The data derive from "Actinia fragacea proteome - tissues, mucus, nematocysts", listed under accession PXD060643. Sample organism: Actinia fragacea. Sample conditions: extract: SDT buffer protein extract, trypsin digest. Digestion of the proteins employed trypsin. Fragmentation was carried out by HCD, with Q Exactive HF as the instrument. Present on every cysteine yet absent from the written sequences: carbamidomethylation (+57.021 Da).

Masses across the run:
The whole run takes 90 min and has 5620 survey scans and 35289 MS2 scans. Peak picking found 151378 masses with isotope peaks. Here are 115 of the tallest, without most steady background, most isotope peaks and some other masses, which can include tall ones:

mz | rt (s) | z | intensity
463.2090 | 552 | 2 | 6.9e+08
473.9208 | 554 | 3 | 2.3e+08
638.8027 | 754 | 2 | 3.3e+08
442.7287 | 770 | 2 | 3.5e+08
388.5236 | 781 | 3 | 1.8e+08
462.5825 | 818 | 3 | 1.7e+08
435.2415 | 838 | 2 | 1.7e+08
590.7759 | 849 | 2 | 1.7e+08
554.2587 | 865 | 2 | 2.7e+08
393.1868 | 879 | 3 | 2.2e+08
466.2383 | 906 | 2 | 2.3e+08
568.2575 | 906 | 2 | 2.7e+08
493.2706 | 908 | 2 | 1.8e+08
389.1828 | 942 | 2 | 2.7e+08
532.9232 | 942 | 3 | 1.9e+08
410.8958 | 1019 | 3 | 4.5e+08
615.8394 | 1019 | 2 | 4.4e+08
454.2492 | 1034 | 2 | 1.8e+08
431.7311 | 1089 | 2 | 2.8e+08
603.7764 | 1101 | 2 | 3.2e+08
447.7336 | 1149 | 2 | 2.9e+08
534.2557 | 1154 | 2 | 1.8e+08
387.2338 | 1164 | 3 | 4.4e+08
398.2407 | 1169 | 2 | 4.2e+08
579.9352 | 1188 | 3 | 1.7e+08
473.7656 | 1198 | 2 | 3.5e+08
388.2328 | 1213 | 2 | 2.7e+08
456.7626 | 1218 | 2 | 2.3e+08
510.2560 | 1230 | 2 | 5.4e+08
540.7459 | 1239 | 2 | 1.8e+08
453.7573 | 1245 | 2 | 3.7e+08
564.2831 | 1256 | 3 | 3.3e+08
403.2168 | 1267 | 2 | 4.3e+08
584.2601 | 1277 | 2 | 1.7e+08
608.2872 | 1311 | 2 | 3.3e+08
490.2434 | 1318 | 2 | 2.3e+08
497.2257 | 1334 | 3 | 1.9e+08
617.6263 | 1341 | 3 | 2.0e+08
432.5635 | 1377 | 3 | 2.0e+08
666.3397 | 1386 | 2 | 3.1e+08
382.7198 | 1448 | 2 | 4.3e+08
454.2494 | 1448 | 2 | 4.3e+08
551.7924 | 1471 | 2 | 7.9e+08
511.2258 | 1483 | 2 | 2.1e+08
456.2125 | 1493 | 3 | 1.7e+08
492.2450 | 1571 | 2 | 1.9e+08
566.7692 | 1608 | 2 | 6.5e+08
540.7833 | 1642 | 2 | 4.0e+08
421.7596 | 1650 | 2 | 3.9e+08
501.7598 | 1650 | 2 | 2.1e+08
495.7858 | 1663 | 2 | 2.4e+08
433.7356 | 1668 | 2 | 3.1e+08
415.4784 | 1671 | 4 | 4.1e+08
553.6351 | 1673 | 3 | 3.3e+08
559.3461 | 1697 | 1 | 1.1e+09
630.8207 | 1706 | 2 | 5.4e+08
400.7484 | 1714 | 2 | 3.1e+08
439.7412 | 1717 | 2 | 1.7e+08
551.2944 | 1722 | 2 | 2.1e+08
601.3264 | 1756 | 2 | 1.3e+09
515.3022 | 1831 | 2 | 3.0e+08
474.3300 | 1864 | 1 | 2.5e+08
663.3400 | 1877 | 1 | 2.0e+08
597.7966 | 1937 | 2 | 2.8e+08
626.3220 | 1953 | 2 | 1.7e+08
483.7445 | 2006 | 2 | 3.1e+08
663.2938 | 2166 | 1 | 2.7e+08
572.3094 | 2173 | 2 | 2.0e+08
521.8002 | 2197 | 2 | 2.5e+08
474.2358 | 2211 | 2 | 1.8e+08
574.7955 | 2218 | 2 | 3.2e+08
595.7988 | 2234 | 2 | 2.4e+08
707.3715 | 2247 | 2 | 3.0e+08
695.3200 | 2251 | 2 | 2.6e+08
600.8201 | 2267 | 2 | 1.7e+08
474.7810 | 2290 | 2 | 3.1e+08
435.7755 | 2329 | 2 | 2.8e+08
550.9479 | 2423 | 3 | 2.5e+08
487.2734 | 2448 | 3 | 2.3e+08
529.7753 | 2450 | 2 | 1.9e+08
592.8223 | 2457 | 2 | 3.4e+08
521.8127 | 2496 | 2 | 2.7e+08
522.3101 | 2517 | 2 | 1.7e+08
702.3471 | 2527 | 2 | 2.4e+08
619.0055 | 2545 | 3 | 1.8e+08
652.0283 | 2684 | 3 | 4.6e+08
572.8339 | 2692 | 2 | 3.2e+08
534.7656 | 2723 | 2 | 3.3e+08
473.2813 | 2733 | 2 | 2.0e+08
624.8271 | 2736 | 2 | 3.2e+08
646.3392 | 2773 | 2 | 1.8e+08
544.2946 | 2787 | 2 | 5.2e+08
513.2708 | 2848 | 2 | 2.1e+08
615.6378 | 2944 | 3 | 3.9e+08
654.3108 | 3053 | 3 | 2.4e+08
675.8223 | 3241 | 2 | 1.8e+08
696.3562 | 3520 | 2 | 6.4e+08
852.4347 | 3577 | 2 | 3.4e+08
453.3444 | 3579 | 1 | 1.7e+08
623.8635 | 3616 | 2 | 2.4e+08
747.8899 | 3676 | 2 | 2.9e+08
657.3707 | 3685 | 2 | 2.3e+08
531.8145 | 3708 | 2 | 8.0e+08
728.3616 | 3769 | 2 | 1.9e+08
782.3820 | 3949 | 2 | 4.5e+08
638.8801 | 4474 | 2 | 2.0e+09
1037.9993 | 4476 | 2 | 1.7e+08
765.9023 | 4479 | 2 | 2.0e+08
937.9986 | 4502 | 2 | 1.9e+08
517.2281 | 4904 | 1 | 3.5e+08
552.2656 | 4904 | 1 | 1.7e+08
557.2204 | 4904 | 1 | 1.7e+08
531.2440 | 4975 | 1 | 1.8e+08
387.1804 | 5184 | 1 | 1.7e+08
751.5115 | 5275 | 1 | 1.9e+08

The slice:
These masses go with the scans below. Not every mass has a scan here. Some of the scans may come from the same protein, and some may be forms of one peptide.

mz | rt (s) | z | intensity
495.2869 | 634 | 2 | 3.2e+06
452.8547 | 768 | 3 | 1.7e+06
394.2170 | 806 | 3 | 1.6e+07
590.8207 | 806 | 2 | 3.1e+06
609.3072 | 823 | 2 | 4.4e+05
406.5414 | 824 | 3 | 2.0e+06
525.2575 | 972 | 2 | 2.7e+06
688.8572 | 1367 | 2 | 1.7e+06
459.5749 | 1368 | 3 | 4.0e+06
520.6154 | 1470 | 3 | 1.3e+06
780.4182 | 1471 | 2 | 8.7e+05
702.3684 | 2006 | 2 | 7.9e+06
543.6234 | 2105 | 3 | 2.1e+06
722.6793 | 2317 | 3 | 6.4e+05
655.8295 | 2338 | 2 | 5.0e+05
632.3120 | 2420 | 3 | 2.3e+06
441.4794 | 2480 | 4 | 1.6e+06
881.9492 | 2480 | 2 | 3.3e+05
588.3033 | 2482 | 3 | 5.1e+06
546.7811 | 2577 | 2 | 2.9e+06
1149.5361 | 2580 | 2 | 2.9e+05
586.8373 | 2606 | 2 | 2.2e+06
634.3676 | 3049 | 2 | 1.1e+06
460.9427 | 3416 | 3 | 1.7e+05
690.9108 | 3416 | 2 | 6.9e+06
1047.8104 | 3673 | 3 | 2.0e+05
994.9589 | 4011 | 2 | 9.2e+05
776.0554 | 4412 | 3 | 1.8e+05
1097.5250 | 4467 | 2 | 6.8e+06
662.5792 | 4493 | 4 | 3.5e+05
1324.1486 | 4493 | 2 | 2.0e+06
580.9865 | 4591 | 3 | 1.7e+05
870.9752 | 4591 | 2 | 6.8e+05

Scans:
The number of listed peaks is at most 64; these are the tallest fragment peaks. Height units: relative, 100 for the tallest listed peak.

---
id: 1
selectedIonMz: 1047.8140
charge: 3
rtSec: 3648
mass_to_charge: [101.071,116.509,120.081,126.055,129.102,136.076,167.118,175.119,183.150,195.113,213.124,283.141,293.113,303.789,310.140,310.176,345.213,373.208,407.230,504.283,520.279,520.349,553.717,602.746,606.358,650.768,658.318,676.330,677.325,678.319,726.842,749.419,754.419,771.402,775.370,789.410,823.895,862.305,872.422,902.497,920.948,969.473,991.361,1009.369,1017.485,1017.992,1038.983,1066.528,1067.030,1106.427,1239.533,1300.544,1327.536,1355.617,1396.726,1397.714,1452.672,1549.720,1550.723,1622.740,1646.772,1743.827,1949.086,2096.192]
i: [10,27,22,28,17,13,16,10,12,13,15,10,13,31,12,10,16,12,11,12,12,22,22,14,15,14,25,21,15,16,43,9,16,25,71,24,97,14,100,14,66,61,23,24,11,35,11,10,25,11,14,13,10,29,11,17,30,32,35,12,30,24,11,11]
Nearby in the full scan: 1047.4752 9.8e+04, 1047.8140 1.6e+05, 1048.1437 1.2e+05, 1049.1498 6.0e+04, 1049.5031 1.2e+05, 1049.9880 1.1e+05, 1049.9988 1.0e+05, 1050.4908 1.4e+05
ID: ATQSDDEDFPPPPPPPPPEMEDLSLHER picked at isotope +1
How sure: 0.90
Runners-up: none
Matched peaks: 872.422 (y_15++), 823.895 (y_14++), 775.370 (y_13++), 920.948 (y_16++), 969.473 (y_17++), 726.842 (y_12++), 1550.723 (y_13 isotope), 1017.992 (y_18++), 1549.720 (y_13), 1452.672 (y_12), 1646.772 (y_14), 1355.617 (y_11), 1067.030 (y_19++ isotope), 1743.827 (y_15), 1009.369 (b_9), 991.361 (b_9-H2O), 120.081 (imm(F)), 754.419 (y_6), 167.118 (internal PP-CO), 678.319 (y_11++), 862.305 (b_8), 1300.544 (b_12), 195.113 (internal PP), 1106.427 (b_10), 1066.528 (y_19++), 283.141 (b_3-H2O), 101.071 (imm(Q)), 175.119 (y_1)

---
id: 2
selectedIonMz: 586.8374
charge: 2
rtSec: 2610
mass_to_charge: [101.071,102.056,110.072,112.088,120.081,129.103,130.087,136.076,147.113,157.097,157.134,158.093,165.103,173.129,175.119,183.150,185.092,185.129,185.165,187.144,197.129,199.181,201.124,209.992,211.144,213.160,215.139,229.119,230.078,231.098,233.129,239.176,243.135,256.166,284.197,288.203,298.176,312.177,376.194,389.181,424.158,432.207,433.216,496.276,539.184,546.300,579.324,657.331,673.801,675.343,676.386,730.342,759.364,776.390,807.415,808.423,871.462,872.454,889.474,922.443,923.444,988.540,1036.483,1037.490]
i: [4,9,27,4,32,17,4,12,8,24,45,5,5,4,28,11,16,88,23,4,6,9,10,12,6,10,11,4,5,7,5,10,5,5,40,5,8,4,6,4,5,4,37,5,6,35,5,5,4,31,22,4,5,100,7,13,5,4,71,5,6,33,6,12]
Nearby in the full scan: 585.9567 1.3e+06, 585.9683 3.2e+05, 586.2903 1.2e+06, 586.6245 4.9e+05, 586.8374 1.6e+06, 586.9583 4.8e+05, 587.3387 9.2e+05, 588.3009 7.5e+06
ID: ALVITELGSNR
How sure: 0.99
Runners-up: none
Matched peaks: 776.390 (y_7), 185.129 (b_2), 889.474 (y_8), 157.134 (a_2), 284.197 (b_3), 433.216 (y_4), 546.300 (y_5), 988.540 (y_9), 675.343 (y_6), 175.119 (y_1), 185.165 (internal LV-CO), 215.139 (internal IT), 213.160 (internal LV), 102.056 (imm(E)), 231.098 (internal TE), 197.129 (internal IT-H2O), 376.194 (y_3), 158.093 (y_1-NH3), 759.364 (y_7-NH3), 657.331 (y_6-H2O), 243.135 (internal EL), 871.462 (y_8-H2O), 187.144 (internal IT-CO), 872.454 (y_8-NH3), 112.088 (imm(R-NH3))

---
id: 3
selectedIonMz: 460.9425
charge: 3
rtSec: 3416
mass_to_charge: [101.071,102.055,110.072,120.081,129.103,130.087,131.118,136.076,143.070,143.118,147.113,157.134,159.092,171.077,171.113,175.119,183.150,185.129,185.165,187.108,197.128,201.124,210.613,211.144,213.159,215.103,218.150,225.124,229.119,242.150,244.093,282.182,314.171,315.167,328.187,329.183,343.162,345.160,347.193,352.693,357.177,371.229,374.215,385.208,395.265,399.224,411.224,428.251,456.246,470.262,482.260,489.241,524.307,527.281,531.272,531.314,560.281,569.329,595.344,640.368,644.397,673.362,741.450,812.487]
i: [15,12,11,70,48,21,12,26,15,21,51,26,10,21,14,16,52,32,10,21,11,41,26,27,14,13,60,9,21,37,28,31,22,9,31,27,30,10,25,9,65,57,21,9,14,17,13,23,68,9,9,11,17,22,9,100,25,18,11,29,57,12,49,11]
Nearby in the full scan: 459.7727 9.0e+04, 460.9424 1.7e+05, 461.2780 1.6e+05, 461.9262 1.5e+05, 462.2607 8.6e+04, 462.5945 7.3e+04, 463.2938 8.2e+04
ID: IQDVIAPLAIEAK
How sure: 0.99
Runners-up: none
Matched peaks: 531.314 (y_5), 456.246 (b_4), 357.177 (b_3), 218.150 (y_2), 371.229 (y_7++), 644.397 (y_6), 183.150 (internal PL-CO), 147.113 (y_1), 741.450 (y_7), 129.103 (y_1-H2O), 201.124 (y_2-NH3), 242.150 (b_2), 185.129 (internal IA), 328.187 (internal DVI), 282.182 (internal IAP), 343.162 (internal QDV), 640.368 (b_6), 244.093 (internal QD), 211.144 (internal PL), 329.183 (a_3), 157.134 (internal IA-CO), 347.193 (y_3), 428.251 (a_4), 314.171 (internal AIE), 187.108 (internal DV-CO), 130.087 (y_1-NH3), 569.329 (b_5), 399.224 (internal DVIA), 524.307 (internal PLAIE), 101.071 (imm(Q)), 395.265 (internal IAPL), 213.159 (internal VI), 215.103 (internal DV), 102.055 (imm(E)), 595.344 (internal PLAIEA), 812.487 (y_8), 185.165 (internal VI-CO), 385.208 (internal AIEA), 225.124 (b_2-NH3)

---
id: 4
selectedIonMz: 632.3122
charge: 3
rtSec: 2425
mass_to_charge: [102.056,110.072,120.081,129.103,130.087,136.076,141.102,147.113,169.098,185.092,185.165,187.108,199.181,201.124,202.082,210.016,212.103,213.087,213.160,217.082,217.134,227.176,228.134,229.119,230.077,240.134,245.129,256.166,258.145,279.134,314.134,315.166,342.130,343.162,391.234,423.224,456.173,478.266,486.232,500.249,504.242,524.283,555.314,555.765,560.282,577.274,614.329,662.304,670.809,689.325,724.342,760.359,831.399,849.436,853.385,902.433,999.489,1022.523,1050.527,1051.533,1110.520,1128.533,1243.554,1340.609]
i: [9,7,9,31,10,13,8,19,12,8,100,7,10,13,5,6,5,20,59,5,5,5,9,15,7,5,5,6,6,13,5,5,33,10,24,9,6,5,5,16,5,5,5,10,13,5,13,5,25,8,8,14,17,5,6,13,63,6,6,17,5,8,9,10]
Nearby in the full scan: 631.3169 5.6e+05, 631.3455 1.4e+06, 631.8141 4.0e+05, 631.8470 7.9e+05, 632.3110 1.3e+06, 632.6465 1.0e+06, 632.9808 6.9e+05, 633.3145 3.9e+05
ID: VLLDNPDEPAAGE(+14.02)HFEK
How sure: 0.70
Runners-up: none
Matched peaks: 185.165 (a_2), 999.489 (y_9), 213.160 (b_2), 342.130 (internal PDE), 129.103 (y_1-H2O), 670.809 (y_12++), 213.087 (internal PD), 147.113 (y_1), 831.399 (y_7), 500.249 (y_9++), 229.119 (internal LD), 760.359 (y_6), 560.282 (y_4), 201.124 (internal LD-CO), 902.433 (y_8), 169.098 (internal PA), 199.181 (internal LL-CO), 1340.609 (y_12), 555.765 (y_10-H2O++), 343.162 (internal LDN), 130.087 (y_1-NH3), 1243.554 (y_11), 423.224 (y_3), 120.081 (imm(F)), 102.056 (imm(E)), 141.102 (internal PA-CO), 185.092 (internal PD-CO), 1128.533 (y_10), 230.077 (internal DN), 110.072 (imm(H)), 456.173 (internal NPDE), 258.145 (y_2-H2O), 577.274 (internal PAAGE(+14.02)H), 212.103 (internal NP), 1110.520 (y_10-H2O), 227.176 (internal LL), 555.314 (b_5), 202.082 (internal DN-CO), 240.134 (internal PAA)

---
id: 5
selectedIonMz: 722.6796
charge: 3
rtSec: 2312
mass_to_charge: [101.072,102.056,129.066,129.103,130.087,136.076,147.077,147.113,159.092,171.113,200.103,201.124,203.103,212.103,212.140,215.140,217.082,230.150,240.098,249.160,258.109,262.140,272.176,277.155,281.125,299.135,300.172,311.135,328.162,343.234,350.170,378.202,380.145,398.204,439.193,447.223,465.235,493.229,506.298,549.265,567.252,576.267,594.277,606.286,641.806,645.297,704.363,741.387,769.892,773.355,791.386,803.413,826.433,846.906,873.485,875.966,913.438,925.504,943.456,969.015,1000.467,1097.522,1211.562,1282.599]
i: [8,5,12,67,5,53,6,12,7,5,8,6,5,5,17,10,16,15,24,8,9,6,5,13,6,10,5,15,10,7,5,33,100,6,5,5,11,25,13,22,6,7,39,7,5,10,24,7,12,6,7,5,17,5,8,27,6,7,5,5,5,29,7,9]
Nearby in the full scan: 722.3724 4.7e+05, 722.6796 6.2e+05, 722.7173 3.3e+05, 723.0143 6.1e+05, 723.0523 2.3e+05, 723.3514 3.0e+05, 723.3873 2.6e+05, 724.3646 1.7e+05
ID: EQAQQWLANPSGDHTGLGEK
How sure: 0.90
Runners-up: none
Matched peaks: 129.103 (y_1-H2O), 1097.522 (y_11), 240.098 (b_2-H2O), 549.265 (y_11++), 311.135 (b_3-H2O), 147.113 (y_1), 299.135 (internal NPS), 328.162 (internal QAQ), 258.109 (b_2), 1282.599 (y_13), 101.072 (imm(Q)), 159.092 (imm(W)), 606.286 (y_12++), 1211.562 (y_12), 741.387 (y_7), 791.386 (y_15++), 913.438 (y_9), 281.125 (internal NPS-H2O), 567.252 (b_5-H2O), 1000.467 (y_10), 102.056 (a_1), 439.193 (b_4-H2O), 846.906 (y_16-NH3++), 641.806 (y_13++), 130.087 (y_1-NH3)

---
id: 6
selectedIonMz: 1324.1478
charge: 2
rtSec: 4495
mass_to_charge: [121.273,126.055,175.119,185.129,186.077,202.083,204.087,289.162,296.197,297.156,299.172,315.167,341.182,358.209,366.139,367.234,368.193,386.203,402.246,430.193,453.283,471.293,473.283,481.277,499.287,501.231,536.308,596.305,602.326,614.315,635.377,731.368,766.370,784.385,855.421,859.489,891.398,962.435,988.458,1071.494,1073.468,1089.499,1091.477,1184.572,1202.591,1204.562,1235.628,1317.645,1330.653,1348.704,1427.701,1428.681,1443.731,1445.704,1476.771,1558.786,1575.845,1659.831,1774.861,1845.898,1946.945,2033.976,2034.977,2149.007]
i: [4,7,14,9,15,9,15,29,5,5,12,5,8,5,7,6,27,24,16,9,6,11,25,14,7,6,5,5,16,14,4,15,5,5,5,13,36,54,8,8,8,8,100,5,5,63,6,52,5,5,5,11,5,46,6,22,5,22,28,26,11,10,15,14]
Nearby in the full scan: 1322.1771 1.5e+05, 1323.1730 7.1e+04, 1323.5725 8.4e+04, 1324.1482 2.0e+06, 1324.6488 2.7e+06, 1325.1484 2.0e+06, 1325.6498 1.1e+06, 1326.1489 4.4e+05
ID: LANSIDSTADTLQLIEACEEAINR
How sure: 0.99
Runners-up: none
Matched peaks: 1091.477 (y_9), 1204.562 (y_10), 962.435 (y_8), 1317.645 (y_11), 1445.704 (y_12), 891.398 (y_7), 289.162 (y_2), 1774.861 (y_15), 368.193 (b_4-H2O), 1845.898 (y_16), 473.283 (y_4), 386.203 (b_4), 1659.831 (y_14), 1558.786 (y_13), 402.246 (y_3), 602.326 (y_5), 2034.977 (y_18 isotope), 731.368 (y_6), 481.277 (b_5-H2O), 614.315 (b_6), 2149.007 (y_19), 175.119 (y_1), 299.172 (b_3), 1428.681 (y_12-NH3), 471.293 (a_5), 1946.945 (y_17), 2033.976 (y_18), 430.193 (internal NSID), 202.083 (internal NS), 185.129 (b_2), 1071.494 (b_11-H2O), 1089.499 (b_11), 1073.468 (y_9-H2O), 988.458 (b_10), 499.287 (b_5), 1184.572 (b_12-H2O), 1443.731 (b_14), 1427.701 (y_12-H2O), 1330.653 (b_13), 297.156 (internal NSI-H2O), 1202.591 (b_12), 855.421 (b_9-H2O), 358.209 (a_4), 784.385 (b_8-H2O), 315.167 (internal NSI), 596.305 (b_6-H2O)

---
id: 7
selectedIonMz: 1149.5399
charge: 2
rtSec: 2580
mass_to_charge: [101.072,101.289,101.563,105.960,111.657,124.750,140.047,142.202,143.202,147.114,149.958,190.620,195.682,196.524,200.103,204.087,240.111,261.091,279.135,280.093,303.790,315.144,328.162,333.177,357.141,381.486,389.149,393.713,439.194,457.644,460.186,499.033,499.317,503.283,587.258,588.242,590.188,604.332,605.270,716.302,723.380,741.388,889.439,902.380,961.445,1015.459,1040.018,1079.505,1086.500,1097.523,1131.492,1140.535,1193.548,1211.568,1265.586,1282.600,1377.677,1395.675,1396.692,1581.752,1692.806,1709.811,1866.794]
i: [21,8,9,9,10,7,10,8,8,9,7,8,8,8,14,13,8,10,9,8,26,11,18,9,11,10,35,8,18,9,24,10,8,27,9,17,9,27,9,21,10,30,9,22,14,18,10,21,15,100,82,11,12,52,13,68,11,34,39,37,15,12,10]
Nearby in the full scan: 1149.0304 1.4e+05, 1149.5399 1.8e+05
ID: MEQAQQWLANPSGDHTGLGEK picked at isotope +1
How sure: 0.99
Runners-up: none
Matched peaks: 1097.523 (y_11), 1282.600 (y_13), 1211.568 (y_12), 1581.752 (y_15), 389.149 (b_3), 1395.675 (y_14), 741.388 (y_7), 503.283 (y_5), 604.332 (y_6), 460.186 (b_4), 902.380 (b_7), 716.302 (b_6), 101.072 (imm(Q)), 1079.505 (y_11-H2O), 1015.459 (b_8), 328.162 (internal QAQ), 588.242 (b_5), 1086.500 (b_9), 1692.806 (y_16-NH3), 200.103 (internal QA), 1265.586 (y_13-NH3), 1193.548 (y_12-H2O), 1709.811 (y_16), 1140.535 (precursor-NH3++), 315.144 (internal QW), 357.141 (internal PSGD), 1377.677 (y_14-H2O), 723.380 (y_7-H2O), 261.091 (b_2), 333.177 (y_3), 147.114 (y_1)

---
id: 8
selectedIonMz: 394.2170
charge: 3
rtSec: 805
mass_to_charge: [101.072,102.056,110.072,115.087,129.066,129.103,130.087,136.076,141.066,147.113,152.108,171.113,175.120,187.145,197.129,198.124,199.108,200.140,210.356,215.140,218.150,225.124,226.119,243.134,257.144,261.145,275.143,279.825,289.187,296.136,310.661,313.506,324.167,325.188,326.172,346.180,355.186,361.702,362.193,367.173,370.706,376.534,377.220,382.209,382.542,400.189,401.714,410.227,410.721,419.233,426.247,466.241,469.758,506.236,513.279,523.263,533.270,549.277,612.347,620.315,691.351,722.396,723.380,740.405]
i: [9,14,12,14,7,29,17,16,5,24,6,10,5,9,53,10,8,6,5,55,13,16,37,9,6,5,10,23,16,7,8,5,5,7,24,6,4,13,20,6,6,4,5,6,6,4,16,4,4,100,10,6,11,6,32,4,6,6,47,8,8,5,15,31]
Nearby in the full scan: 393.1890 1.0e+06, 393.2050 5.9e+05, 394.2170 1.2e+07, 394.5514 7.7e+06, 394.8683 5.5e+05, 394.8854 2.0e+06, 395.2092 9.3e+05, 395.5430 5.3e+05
ID: ELTPQVSHAAK
How sure: 0.99
Runners-up: none
Matched peaks: 419.233 (y_8++), 215.140 (a_2), 612.347 (y_6), 226.119 (internal PQ), 513.279 (y_5), 740.405 (y_7), 129.103 (y_1-H2O), 326.172 (b_3-H2O), 147.113 (y_1), 279.825 (y_8+++), 362.193 (y_7-NH3++), 130.087 (y_1-NH3), 289.187 (y_3), 225.124 (b_2-H2O), 723.380 (y_7-NH3), 102.056 (a_1), 218.150 (y_2), 361.702 (y_7-H2O++), 110.072 (imm(H)), 469.758 (y_9++), 426.247 (y_4), 198.124 (internal PQ-CO), 171.113 (internal TP-CO), 101.072 (imm(Q)), 243.134 (b_2), 620.315 (internal PQVSHA), 199.108 (internal TP), 296.136 (internal SHA), 325.188 (internal PQV), 257.144 (y_5++), 200.140 (y_2-H2O), 370.706 (y_7++), 549.277 (internal PQVSH), 367.173 (internal SHAA), 722.396 (y_7-H2O), 313.506 (y_9+++), 324.167 (internal VSH), 410.227 (y_8-H2O++), 410.721 (y_8-NH3++)

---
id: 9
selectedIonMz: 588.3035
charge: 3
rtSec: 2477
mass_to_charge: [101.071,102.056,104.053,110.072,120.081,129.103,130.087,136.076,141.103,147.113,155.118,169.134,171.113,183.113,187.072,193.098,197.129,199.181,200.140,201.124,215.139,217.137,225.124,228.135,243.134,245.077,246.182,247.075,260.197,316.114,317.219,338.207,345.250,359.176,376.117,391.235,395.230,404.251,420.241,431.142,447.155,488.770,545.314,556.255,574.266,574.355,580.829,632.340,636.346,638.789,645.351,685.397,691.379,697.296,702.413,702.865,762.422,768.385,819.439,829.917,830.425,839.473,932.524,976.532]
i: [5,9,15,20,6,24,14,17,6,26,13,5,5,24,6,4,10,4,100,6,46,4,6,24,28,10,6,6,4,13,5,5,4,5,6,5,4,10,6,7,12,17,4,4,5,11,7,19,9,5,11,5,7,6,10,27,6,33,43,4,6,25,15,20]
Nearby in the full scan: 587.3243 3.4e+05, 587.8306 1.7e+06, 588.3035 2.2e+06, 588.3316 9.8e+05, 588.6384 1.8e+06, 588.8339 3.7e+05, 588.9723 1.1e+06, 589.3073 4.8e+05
ID: NLMDEAIHHQGISGIK
How sure: 0.99
Runners-up: none
Matched peaks: 200.140 (a_2), 768.385 (y_14++), 702.865 (y_13++), 147.113 (y_1), 839.473 (y_8), 129.103 (y_1-H2O), 183.113 (internal IS-H2O), 228.135 (b_2), 976.532 (y_9), 110.072 (imm(H)), 488.770 (y_9++), 104.053 (imm(M)), 130.087 (y_1-NH3), 316.114 (internal DEA), 447.155 (internal MDEA), 574.355 (y_6), 645.351 (y_12++), 404.251 (y_4), 245.077 (internal DE), 702.413 (y_7), 636.346 (y_12-H2O++), 102.056 (imm(E)), 580.829 (y_11++), 376.117 (internal MDE), 247.075 (internal MD), 420.241 (y_8++), 201.124 (internal IS), 359.176 (b_3), 317.219 (y_3), 101.071 (imm(Q)), 171.113 (internal GI), 260.197 (y_2), 545.314 (y_10++)

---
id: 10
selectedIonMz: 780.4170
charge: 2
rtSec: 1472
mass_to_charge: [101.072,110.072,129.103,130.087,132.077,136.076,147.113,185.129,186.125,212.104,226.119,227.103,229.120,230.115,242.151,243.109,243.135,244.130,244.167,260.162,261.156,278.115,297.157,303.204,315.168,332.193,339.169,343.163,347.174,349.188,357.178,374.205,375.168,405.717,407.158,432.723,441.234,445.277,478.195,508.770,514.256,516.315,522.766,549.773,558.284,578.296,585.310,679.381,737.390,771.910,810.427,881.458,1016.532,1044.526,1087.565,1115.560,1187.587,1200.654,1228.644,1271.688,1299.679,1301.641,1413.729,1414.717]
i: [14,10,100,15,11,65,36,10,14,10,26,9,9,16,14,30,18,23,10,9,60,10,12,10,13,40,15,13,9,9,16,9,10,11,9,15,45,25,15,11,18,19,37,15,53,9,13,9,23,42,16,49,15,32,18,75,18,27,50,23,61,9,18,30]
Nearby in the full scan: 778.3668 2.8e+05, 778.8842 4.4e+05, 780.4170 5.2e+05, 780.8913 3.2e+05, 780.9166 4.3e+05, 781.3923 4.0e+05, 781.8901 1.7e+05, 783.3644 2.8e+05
ID: RGLGNSPQAYALANK
How sure: 0.99
Runners-up: none
Matched peaks: 129.103 (y_1-H2O), 1115.560 (b_11), 136.076 (imm(Y)), 1299.679 (b_13), 261.156 (y_2), 558.284 (b_11++), 1228.644 (b_12), 881.458 (b_9), 441.234 (b_9++), 771.910 (precursor-NH3++), 332.193 (y_3), 522.766 (b_10++), 147.113 (y_1), 1044.526 (b_10), 1200.654 (a_12), 226.119 (internal PQ), 445.277 (y_4), 1271.688 (a_13), 244.130 (y_2-NH3), 516.315 (y_5), 1087.565 (a_11), 1413.729 (b_14), 514.256 (b_10-NH3++), 810.427 (b_8), 549.773 (b_11-NH3++), 432.723 (b_9-NH3++), 130.087 (y_1-NH3), 1016.532 (a_10), 101.072 (imm(Q)), 585.310 (b_6), 315.168 (y_3-NH3), 297.157 (internal PQA), 405.717 (b_8++), 185.129 (internal AL), 679.381 (y_6)

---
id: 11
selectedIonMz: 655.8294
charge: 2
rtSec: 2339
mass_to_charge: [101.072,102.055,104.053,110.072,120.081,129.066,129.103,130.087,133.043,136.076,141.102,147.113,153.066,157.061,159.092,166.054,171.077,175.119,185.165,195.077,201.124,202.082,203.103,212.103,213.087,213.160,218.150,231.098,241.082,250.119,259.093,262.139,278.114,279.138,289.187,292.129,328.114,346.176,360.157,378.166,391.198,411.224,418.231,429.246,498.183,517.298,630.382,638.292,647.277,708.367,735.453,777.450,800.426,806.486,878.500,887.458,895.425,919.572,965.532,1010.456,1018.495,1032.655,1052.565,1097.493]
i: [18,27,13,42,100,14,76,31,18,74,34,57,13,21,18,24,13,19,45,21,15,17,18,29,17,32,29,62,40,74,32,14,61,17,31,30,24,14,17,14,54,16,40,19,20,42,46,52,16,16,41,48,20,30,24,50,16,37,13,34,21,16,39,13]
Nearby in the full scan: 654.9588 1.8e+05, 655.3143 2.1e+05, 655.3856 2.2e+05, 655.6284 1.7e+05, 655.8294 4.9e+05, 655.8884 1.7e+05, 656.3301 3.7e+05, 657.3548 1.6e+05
ID: EESSTFLVEAAK
How sure: 0.99
Runners-up: none
Matched peaks: 120.081 (imm(F)), 129.103 (y_1-H2O), 231.098 (a_2), 147.113 (y_1), 777.450 (y_7), 630.382 (y_6), 517.298 (y_5), 418.231 (y_4), 241.082 (b_2-H2O), 1052.565 (y_10), 259.093 (b_2), 130.087 (y_1-NH3), 289.187 (y_3), 218.150 (y_2), 102.055 (a_1), 878.500 (y_8), 328.114 (b_3-H2O), 201.124 (y_2-NH3), 965.532 (y_9)

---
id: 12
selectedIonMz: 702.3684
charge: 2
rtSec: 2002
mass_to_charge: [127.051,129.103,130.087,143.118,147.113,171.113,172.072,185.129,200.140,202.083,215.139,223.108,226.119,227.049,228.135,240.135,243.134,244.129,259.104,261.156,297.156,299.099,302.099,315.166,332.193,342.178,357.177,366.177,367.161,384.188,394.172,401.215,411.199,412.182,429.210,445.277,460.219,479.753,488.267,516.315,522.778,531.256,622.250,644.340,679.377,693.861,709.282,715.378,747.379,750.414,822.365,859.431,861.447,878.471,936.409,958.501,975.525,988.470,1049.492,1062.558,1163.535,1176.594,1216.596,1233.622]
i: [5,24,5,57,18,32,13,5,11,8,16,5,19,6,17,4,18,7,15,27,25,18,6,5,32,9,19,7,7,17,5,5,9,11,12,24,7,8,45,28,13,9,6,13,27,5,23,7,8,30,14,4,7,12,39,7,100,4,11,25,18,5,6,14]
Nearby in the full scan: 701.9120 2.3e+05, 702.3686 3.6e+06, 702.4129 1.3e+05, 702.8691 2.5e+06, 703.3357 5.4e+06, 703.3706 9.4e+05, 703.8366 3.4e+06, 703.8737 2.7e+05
Compared with scan 10, this peptide measures about 156.10 Da lighter. The peaks in common include that scan's y_1, y_2, y_3, y_4, y_5 and y_6. Shifted by that mass: that scan's b_6 to 429.210 (b_5 here).
ID: GLGNSPQAYALANK
How sure: 0.99
Runners-up: none
Matched peaks: 975.525 (y_9), 143.118 (a_2), 488.267 (y_9++), 332.193 (y_3), 171.113 (b_2), 750.414 (y_7), 516.315 (y_5), 261.156 (y_2), 679.377 (y_6), 297.156 (internal PQA), 1062.558 (y_10), 129.103 (y_1-H2O), 445.277 (y_4), 226.119 (internal PQ), 147.113 (y_1), 384.188 (internal SPQA), 228.135 (b_3), 259.104 (internal GNS), 1233.622 (y_12), 522.778 (y_10-H2O++), 644.340 (internal PQAYAL), 172.072 (internal GN), 878.471 (y_8), 429.210 (b_5), 200.140 (a_3), 412.182 (b_5-NH3), 531.256 (internal PQAYA), 342.178 (b_4), 411.199 (b_5-H2O), 202.083 (internal NS), 479.753 (y_9-NH3++), 460.219 (internal PQAY), 244.129 (y_2-NH3), 861.447 (y_8-NH3), 958.501 (y_9-NH3), 1216.596 (y_12-NH3), 401.215 (a_5), 130.087 (y_1-NH3), 693.861 (precursor-NH3++), 315.166 (y_3-NH3), 185.129 (internal AL), 1176.594 (y_11)

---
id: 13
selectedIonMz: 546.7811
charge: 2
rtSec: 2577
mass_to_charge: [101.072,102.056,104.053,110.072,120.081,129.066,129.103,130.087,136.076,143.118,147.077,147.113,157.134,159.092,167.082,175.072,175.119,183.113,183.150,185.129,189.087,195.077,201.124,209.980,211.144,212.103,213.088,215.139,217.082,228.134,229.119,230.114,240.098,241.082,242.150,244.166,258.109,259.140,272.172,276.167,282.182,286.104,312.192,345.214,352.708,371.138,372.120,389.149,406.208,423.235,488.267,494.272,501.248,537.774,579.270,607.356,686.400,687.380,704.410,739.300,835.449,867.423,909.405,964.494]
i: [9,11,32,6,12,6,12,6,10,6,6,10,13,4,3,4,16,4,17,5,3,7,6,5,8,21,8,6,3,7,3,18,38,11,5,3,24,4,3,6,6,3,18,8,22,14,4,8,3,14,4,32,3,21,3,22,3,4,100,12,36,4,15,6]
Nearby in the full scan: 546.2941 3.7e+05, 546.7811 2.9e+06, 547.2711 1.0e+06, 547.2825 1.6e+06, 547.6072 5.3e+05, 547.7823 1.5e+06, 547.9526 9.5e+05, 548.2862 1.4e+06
ID: QEMPLAFTR
How sure: 0.99
Runners-up: none
Matched peaks: 704.410 (y_6), 240.098 (b_2-H2O), 835.449 (y_7), 104.053 (imm(M)), 494.272 (y_4), 258.109 (b_2), 607.356 (y_5), 352.708 (y_6++), 537.774 (precursor-H2O++), 230.114 (a_2), 183.150 (internal PL-CO), 175.119 (y_1), 423.235 (y_3), 371.138 (b_3-H2O), 157.134 (internal LA-CO), 120.081 (imm(F)), 102.056 (imm(E)), 241.082 (b_2-NH3), 101.072 (a_1), 389.149 (b_3), 211.144 (internal PL), 282.182 (internal PLA), 964.494 (y_8), 276.167 (y_2), 185.129 (internal LA), 259.140 (y_2-NH3), 687.380 (y_6-NH3), 372.120 (b_3-NH3), 406.208 (y_3-NH3), 686.400 (y_6-H2O)

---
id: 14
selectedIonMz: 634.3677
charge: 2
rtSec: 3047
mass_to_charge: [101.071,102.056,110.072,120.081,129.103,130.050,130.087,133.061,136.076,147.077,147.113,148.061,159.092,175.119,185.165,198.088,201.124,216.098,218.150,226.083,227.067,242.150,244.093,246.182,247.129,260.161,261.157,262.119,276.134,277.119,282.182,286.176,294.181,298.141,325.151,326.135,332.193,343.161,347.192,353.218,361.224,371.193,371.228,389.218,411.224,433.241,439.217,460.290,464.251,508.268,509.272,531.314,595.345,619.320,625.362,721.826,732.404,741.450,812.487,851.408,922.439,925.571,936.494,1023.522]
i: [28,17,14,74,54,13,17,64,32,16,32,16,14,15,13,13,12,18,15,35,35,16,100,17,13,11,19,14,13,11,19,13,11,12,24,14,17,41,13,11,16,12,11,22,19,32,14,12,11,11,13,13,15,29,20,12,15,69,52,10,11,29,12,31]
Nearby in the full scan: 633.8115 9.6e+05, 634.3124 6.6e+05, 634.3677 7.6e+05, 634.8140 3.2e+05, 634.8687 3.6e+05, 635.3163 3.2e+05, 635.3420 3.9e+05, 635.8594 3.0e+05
Compared with scan 3, this peptide measures about 113.08 Da lighter. The peaks in common include that scan's y_1, y_2, y_3, y_5, y_7, y_7++ and y_8. Moved by the same mass: that scan's b_3 to 244.093 (b_2 here), b_4 to 343.161 (b_3 here).
ID: QDVIAPLAIEAK
How sure: 0.99
Runners-up: none
Matched peaks: 244.093 (b_2), 741.450 (y_7), 129.103 (y_1-H2O), 812.487 (y_8), 343.161 (b_3), 226.083 (b_2-H2O), 227.067 (b_2-NH3), 147.113 (y_1), 925.571 (y_9), 101.071 (a_1), 325.151 (b_3-H2O), 625.362 (precursor-H2O++), 282.182 (internal IAP), 216.098 (a_2), 130.087 (y_1-NH3), 102.056 (imm(E)), 218.150 (y_2), 595.345 (internal PLAIEA), 439.217 (b_4-NH3), 326.135 (b_3-NH3), 531.314 (y_5), 509.272 (b_5-H2O), 347.192 (y_3), 201.124 (y_2-NH3), 371.228 (y_7++), 353.218 (internal APLA)

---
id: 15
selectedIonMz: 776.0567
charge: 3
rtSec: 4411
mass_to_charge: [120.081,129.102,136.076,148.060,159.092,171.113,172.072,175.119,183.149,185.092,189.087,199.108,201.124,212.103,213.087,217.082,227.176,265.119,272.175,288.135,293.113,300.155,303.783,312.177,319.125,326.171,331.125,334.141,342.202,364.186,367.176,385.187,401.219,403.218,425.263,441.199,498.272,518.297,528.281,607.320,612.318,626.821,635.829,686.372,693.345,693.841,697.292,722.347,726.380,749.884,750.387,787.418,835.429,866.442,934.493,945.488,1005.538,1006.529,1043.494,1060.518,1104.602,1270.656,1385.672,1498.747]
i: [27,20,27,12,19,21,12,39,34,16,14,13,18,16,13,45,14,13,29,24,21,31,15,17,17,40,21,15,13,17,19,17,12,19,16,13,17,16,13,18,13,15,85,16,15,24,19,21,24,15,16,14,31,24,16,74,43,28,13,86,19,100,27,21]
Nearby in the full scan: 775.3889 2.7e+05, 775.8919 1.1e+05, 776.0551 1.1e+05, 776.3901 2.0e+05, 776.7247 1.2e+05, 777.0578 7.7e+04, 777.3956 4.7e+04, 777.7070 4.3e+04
ID: TDNPTWIIDPIDGTTNFIHR
How sure: 0.99
Runners-up: none
Matched peaks: 1270.656 (y_11), 1060.518 (y_9), 635.829 (y_11++), 945.488 (y_8), 217.082 (b_2), 326.171 (internal IDP), 175.119 (y_1), 120.081 (imm(F)), 1385.672 (y_12), 726.380 (internal PTWIID), 693.841 (y_12++ isotope), 288.135 (internal TW), 171.113 (internal PT-CO), 331.125 (b_3), 1498.747 (y_13), 697.292 (b_6-H2O), 159.092 (imm(W)), 367.176 (internal PTW-H2O), 498.272 (internal PTWI), 385.187 (internal PTW), 312.177 (y_2), 750.387 (y_13++ isotope), 212.103 (internal NP), 686.372 (y_5), 425.263 (y_3), 185.092 (internal DP-CO), 693.345 (y_12++), 749.884 (y_13++), 626.821 (y_11-H2O++), 787.418 (y_6), 189.087 (a_2), 227.176 (internal II), 441.199 (internal DPID), 528.281 (internal WIID), 342.202 (internal IID), 213.087 (internal DP), 199.108 (internal PT), 1043.494 (y_9-NH3), 401.219 (internal TWI)

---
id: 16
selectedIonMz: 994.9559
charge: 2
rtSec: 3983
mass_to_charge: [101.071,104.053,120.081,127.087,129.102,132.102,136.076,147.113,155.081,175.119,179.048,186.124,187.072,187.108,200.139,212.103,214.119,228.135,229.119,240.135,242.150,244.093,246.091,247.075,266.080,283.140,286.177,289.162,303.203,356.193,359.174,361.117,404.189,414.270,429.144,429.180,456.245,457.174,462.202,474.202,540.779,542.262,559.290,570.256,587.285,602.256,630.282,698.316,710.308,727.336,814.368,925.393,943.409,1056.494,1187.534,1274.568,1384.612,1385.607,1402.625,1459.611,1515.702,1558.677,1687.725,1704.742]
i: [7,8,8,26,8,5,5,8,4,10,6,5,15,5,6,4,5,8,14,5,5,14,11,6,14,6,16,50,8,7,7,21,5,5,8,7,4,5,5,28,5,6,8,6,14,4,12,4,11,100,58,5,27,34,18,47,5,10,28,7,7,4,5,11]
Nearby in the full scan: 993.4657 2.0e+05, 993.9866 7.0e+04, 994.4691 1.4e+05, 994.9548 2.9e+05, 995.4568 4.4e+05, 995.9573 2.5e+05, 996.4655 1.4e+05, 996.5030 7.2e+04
ID: IDMNLQSMLESPPEDNR
How sure: 0.99
Runners-up: none
Matched peaks: 727.336 (y_6), 814.368 (y_7), 289.162 (y_2), 1274.568 (y_11), 1056.494 (y_9), 1402.625 (y_12), 474.202 (b_4), 943.409 (y_8), 361.117 (internal DMN), 1187.534 (y_10), 229.119 (b_2), 587.285 (b_5), 630.282 (y_5), 246.091 (internal MN), 710.308 (y_6-NH3), 1385.607 (y_12-NH3), 175.119 (y_1), 228.135 (internal NL), 104.053 (imm(M)), 559.290 (a_5), 356.193 (internal NLQ), 1515.702 (y_13), 101.071 (imm(Q)), 359.174 (internal MNL), 200.139 (internal NL-CO), 570.256 (b_5-NH3), 247.075 (internal DM), 242.150 (internal LQ), 404.189 (y_3), 457.174 (b_4-NH3), 925.393 (y_8-H2O), 1384.612 (y_12-H2O), 698.316 (b_6-NH3)

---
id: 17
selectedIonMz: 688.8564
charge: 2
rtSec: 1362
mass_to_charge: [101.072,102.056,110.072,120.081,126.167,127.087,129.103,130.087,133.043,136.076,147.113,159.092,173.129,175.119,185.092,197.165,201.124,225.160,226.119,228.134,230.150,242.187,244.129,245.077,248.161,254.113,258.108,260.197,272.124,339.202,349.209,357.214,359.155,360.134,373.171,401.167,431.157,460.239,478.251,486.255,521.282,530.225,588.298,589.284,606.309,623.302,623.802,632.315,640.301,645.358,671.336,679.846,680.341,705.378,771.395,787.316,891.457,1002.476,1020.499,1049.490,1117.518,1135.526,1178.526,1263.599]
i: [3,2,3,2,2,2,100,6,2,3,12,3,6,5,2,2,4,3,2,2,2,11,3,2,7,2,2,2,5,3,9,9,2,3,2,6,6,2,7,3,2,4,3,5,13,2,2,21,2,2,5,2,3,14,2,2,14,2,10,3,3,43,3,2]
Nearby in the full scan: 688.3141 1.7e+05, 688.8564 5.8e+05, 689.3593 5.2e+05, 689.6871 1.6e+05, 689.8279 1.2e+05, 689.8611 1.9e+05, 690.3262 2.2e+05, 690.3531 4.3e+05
ID: LKDEWVQETTK
How sure: 0.99
Runners-up: none
Matched peaks: 129.103 (y_1-H2O), 1135.526 (y_9), 632.315 (y_10++), 705.378 (y_6), 891.457 (y_7), 606.309 (y_5), 147.113 (y_1), 242.187 (b_2), 1020.499 (y_8), 349.209 (y_3), 357.214 (b_3), 248.161 (y_2), 478.251 (y_4), 431.157 (internal DEW), 130.087 (y_1-NH3), 589.284 (y_5-NH3), 530.225 (internal DEWV), 159.092 (imm(W)), 1117.518 (y_9-H2O), 101.072 (imm(Q)), 244.129 (internal KD), 588.298 (y_5-H2O), 486.255 (b_4), 680.341 (precursor-NH3++), 225.160 (b_2-NH3), 339.202 (b_3-H2O), 102.056 (imm(E)), 460.239 (y_4-H2O), 623.802 (y_10-NH3++), 228.134 (internal VQ), 359.155 (internal QET), 258.108 (internal QE), 679.846 (precursor-H2O++), 230.150 (y_2-H2O), 245.077 (internal DE), 373.171 (internal KDE)

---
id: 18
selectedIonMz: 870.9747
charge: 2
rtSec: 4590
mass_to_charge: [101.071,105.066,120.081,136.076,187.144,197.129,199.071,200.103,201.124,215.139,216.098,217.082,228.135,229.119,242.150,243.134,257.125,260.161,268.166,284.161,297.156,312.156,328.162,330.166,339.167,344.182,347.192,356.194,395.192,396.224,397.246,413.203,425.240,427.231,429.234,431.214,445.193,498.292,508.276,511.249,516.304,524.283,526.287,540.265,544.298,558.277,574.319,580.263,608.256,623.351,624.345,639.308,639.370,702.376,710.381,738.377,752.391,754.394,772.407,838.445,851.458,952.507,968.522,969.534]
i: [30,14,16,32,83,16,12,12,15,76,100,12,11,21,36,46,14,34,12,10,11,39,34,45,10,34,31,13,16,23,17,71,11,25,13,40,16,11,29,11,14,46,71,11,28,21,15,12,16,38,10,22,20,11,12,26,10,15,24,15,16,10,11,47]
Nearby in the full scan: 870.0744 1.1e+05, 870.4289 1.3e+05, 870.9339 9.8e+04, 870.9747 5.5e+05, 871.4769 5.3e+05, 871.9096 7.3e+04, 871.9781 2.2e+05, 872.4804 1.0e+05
ID: TIESILDPVAQQVSQL
How sure: 0.99
Runners-up: none
Matched peaks: 216.098 (internal SQ), 187.144 (a_2), 215.139 (b_2), 526.287 (b_5-H2O), 413.203 (b_4-H2O), 969.534 (y_9), 243.134 (y_2-NH3), 524.283 (internal PVAQQ), 330.166 (y_3-NH3), 431.214 (b_4), 312.156 (internal DPV), 623.351 (internal PVAQQV), 242.150 (y_2-H2O), 260.161 (y_2), 328.162 (internal AQQ), 344.182 (b_3), 347.192 (y_3), 101.071 (imm(Q)), 544.298 (b_5), 427.231 (internal VAQQ), 772.407 (b_7), 396.224 (internal PVAQ), 229.119 (internal LD), 639.370 (b_6-H2O), 197.129 (b_2-H2O), 851.458 (b_8-H2O), 574.319 (y_5), 201.124 (internal SI), 754.394 (b_7-H2O), 257.125 (internal QQ), 516.304 (a_5), 429.234 (y_4-NH3), 356.194 (internal QQV), 199.071 (internal ES-H2O), 268.166 (internal PVA), 200.103 (internal AQ), 217.082 (internal ES), 968.522 (b_9), 702.376 (y_6), 425.240 (internal LDPV), 228.135 (internal QV), 952.507 (y_9-NH3)

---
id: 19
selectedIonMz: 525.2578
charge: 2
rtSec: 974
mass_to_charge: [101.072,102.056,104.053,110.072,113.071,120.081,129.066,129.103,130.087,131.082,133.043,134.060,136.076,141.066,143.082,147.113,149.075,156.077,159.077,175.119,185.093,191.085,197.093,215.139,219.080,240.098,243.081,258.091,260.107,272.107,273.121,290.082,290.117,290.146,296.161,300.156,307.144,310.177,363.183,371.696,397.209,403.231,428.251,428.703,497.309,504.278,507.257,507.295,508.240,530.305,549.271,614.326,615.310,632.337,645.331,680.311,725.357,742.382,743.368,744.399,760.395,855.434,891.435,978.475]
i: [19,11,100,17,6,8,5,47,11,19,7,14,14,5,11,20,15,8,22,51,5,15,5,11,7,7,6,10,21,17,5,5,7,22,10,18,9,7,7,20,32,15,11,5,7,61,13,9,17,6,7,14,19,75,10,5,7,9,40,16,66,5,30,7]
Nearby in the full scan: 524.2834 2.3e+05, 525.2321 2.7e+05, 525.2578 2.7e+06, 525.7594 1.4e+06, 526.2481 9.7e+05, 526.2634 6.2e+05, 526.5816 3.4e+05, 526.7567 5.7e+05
ID: ASMQQTIDR
How sure: 0.99
Runners-up: none
Matched peaks: 104.053 (imm(M)), 632.337 (y_5), 760.395 (y_6), 504.278 (y_4), 175.119 (y_1), 743.368 (y_6-NH3), 891.435 (y_7), 290.146 (y_2), 159.077 (b_2), 260.107 (internal MQ), 371.696 (y_6-H2O++), 101.072 (imm(Q)), 615.310 (y_5-NH3), 131.082 (a_2), 272.107 (b_3-H2O), 403.231 (y_3), 191.085 (internal SM-CO), 614.326 (y_5-H2O), 215.139 (internal TI), 742.382 (y_6-H2O), 219.080 (internal SM), 978.475 (y_8), 290.117 (b_3), 273.121 (y_2-NH3), 141.066 (b_2-H2O)

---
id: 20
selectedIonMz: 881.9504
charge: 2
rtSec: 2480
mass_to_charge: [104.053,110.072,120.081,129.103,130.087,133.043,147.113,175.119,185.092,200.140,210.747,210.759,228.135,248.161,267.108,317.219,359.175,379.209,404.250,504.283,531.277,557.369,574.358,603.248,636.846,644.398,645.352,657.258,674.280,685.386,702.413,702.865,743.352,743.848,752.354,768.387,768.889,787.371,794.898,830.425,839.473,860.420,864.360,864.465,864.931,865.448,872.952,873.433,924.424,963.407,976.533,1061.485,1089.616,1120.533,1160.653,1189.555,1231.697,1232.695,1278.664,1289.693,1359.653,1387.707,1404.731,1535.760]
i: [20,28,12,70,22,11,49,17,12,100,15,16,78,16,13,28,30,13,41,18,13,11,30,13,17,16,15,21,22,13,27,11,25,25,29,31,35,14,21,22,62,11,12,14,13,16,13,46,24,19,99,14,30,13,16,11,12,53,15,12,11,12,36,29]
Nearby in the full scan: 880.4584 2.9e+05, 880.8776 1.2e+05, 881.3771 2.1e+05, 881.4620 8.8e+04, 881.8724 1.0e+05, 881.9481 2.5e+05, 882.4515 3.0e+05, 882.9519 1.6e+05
The same neutral mass as scan 9, at another charge and at about the same time. Shared peaks include scan 9's y_4, y_6, y_7, y_8, y_9, y_12++, y_13++ and y_14++.
ID: NLMDEAIHHQGISGIK
How sure: 0.99
Runners-up: none
Matched peaks: 200.140 (a_2), 976.533 (y_9), 228.135 (b_2), 129.103 (y_1-H2O), 839.473 (y_8), 147.113 (y_1), 873.433 (precursor-NH3++), 404.250 (y_4), 1404.731 (y_13), 768.889 (y_14++ isotope), 768.387 (y_14++), 359.175 (b_3), 1089.616 (y_10), 574.358 (y_6), 1535.760 (y_14), 752.354 (b_14++), 317.219 (y_3), 110.072 (imm(H)), 702.413 (y_7), 743.848 (b_14-NH3++), 743.352 (b_14-H2O++), 924.424 (b_8), 130.087 (y_1-NH3), 674.280 (b_6), 657.258 (b_6-NH3), 104.053 (imm(M)), 636.846 (y_12-NH3++), 1160.653 (y_11), 645.352 (y_12++), 787.371 (b_7), 1061.485 (b_9), 872.952 (precursor-H2O++), 603.248 (b_5), 685.386 (y_7-NH3), 1387.707 (y_13-NH3), 1289.693 (y_12), 702.865 (y_13++), 1189.555 (b_10), 1359.653 (b_12)

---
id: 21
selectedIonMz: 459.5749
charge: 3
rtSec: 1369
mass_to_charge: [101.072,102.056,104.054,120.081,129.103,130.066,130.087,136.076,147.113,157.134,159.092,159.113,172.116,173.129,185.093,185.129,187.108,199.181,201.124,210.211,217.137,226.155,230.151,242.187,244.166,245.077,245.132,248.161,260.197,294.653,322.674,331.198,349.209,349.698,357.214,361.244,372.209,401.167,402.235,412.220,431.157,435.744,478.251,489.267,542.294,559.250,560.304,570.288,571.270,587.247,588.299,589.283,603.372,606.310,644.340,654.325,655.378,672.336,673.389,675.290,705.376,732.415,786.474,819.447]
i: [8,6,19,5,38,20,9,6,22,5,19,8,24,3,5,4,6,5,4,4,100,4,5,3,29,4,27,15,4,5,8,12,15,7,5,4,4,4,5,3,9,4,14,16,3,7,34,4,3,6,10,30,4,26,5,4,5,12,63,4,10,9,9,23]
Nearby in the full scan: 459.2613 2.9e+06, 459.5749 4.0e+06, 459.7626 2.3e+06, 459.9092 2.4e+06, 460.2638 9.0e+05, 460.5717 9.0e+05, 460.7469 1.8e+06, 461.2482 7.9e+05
The same neutral mass as scan 17, at another charge and at about the same time. Recurring here: scan 17's b_2, b_3, y_1, y_2, y_3, y_4, y_5 and y_6.
ID: LKDEWVQETTK
How sure: 0.99
Runners-up: none
Matched peaks: 129.103 (y_1-H2O), 589.283 (y_5-NH3), 606.310 (y_5), 147.113 (y_1), 159.092 (imm(W)), 248.161 (y_2), 349.209 (y_3), 478.251 (y_4), 331.198 (y_3-H2O), 672.336 (b_5), 588.299 (y_5-H2O), 705.376 (y_6), 130.087 (y_1-NH3), 431.157 (internal DEW), 101.072 (imm(Q)), 559.250 (internal KDEW), 102.056 (imm(E)), 357.214 (b_3), 644.340 (a_5), 294.653 (y_5-H2O++), 230.151 (y_2-H2O), 654.325 (b_5-H2O), 242.187 (b_2)

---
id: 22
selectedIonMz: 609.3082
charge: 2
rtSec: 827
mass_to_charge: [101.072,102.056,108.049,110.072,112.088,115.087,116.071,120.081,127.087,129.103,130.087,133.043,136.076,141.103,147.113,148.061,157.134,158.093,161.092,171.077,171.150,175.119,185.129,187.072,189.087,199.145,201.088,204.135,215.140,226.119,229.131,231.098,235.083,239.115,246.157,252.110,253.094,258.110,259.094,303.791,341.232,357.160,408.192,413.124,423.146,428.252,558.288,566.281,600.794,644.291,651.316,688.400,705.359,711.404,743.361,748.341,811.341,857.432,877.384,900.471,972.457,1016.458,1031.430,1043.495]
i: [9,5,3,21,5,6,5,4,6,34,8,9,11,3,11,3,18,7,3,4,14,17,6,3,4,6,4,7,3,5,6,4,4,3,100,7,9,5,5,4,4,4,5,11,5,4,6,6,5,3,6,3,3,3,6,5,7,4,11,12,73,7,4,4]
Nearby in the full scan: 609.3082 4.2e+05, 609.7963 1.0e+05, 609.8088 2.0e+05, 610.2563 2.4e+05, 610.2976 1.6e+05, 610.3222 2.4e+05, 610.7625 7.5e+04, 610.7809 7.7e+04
ID: AIRECINDAR
How sure: 0.99
Runners-up: none
Matched peaks: 246.157 (y_2), 972.457 (b_8), 157.134 (a_2), 175.119 (y_1), 877.384 (y_7), 133.043 (imm(C(cam))), 1016.458 (y_8-NH3), 158.093 (y_1-NH3), 229.131 (y_2-NH3), 185.129 (b_2), 102.056 (imm(E)), 112.088 (imm(R-NH3)), 600.794 (precursor-NH3++), 748.341 (y_6), 857.432 (b_7), 1043.495 (b_9), 341.232 (b_3), 187.072 (internal DA)

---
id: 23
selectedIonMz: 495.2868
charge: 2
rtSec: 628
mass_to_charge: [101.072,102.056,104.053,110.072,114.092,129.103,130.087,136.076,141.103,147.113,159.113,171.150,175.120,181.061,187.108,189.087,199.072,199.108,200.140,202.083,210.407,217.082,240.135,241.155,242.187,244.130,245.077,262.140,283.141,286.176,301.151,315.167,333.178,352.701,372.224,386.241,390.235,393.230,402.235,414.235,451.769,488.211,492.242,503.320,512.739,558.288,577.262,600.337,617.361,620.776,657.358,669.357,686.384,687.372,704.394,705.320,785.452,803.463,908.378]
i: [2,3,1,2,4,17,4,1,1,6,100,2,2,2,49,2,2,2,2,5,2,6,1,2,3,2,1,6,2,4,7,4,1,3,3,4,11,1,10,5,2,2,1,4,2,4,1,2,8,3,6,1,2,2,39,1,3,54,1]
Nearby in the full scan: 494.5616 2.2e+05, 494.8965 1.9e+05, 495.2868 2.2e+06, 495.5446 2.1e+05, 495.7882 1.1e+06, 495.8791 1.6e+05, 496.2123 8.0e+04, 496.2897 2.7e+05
ID: SVVSNIKDK
How sure: 0.99
Runners-up: none
Matched peaks: 159.113 (a_2), 803.463 (y_7), 187.108 (b_2), 704.394 (y_6), 129.103 (y_1-H2O), 390.235 (y_3), 402.235 (y_7++), 617.361 (y_5), 301.151 (internal VSN), 147.113 (y_1), 262.140 (y_2), 202.083 (internal SN), 414.235 (internal VSNI), 503.320 (y_4), 130.087 (y_1-NH3), 286.176 (b_3), 315.167 (internal SNI), 352.701 (y_6++), 372.224 (y_3-H2O), 242.187 (internal IK), 785.452 (y_7-H2O), 687.372 (y_6-NH3), 283.141 (internal VSN-H2O), 686.384 (y_6-H2O), 600.337 (b_6), 451.769 (y_8++), 244.130 (y_2-H2O), 393.230 (y_7-H2O++)

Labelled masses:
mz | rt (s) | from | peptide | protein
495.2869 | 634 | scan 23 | SVVSNIKDK | Vinculin (A0A6P8HPZ5)
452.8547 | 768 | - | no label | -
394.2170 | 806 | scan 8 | ELTPQVSHAAK | Vinculin (A0A6P8HPZ5)
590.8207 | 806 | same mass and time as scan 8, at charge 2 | ELTPQVSHAAK | Vinculin (A0A6P8HPZ5)
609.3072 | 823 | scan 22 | AIRECINDAR | Vinculin (A0A6P8HPZ5)
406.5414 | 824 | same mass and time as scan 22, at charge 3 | AIRECINDAR | Vinculin (A0A6P8HPZ5)
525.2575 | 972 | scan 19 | ASMQQTIDR | Vinculin (A0A6P8HPZ5)
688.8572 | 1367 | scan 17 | LKDEWVQETTK | Vinculin (A0A6P8HPZ5)
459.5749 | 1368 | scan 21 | LKDEWVQETTK | Vinculin (A0A6P8HPZ5)
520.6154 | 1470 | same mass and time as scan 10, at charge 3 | RGLGNSPQAYALANK | Vinculin (A0A6P8HPZ5)
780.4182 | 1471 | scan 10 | RGLGNSPQAYALANK | Vinculin (A0A6P8HPZ5)
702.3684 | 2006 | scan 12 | GLGNSPQAYALANK | Vinculin (A0A6P8HPZ5)
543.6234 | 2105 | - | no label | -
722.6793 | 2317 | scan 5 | EQAQQWLANPSGDHTGLGEK | Vinculin (A0A6P8HPZ5)
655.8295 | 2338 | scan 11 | EESSTFLVEAAK | Vinculin (A0A6P8HPZ5)
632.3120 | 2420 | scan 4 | VLLDNPDEPAAGE(+14.02)HFEK (uncertain) | Vinculin (A0A6P8HPZ5), if the peptide is right
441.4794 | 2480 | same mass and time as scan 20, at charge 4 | NLMDEAIHHQGISGIK | Vinculin (A0A6P8HPZ5)
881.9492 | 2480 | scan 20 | NLMDEAIHHQGISGIK | Vinculin (A0A6P8HPZ5)
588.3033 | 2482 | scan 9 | NLMDEAIHHQGISGIK | Vinculin (A0A6P8HPZ5)
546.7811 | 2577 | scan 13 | QEMPLAFTR | Vinculin (A0A6P8HPZ5)
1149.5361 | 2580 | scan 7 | MEQAQQWLANPSGDHTGLGEK picked at isotope +1 | Vinculin (A0A6P8HPZ5)
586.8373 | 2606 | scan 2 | ALVITELGSNR | Inositol-1-monophosphatase (A0A6P8I709)
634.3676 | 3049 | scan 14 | QDVIAPLAIEAK | Vinculin (A0A6P8HPZ5)
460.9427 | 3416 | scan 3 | IQDVIAPLAIEAK | Vinculin (A0A6P8HPZ5)
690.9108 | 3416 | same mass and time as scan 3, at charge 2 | IQDVIAPLAIEAK | Vinculin (A0A6P8HPZ5)
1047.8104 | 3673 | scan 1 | ATQSDDEDFPPPPPPPPPEMEDLSLHER picked at isotope +1 | Vinculin (A0A6P8HPZ5)
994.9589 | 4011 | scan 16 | IDMNLQSMLESPPEDNR | Vinculin (A0A6P8HPZ5)
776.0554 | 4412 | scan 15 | TDNPTWIIDPIDGTTNFIHR | Inositol-1-monophosphatase (A0A6P8I709)
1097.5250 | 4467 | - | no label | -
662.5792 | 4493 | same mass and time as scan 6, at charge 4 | LANSIDSTADTLQLIEACEEAINR | Vinculin (A0A6P8HPZ5)
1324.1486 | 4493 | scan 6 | LANSIDSTADTLQLIEACEEAINR | Vinculin (A0A6P8HPZ5)
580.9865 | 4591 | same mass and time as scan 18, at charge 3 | TIESILDPVAQQVSQL | Vinculin (A0A6P8HPZ5)
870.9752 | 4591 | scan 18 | TIESILDPVAQQVSQL | Vinculin (A0A6P8HPZ5)

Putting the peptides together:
- Scans 1, 3, 5, 6, 7, 8, 9, 10, 11, 12, 13, 14, 16, 17, 18, 19, 20, 21, 22 and 23: 18 peptides of Vinculin (LOC116293823, A0A6P8HPZ5, Actinia tenebrosa). These scans cover residues 8-23, 71-79, 81-92, 361-376, 386-416, 450-464, 560-570, 588-622, 680-701, 729-756, 786-802 and 888-896 of its 970 residues. Scan 4 may belong here too.
- Scans 2 and 15: 2 peptides of Inositol-1-monophosphatase (LOC116296610, A0A6P8I709, Actinia tenebrosa). These scans cover residues 82-101 and 157-167 of its 276 residues.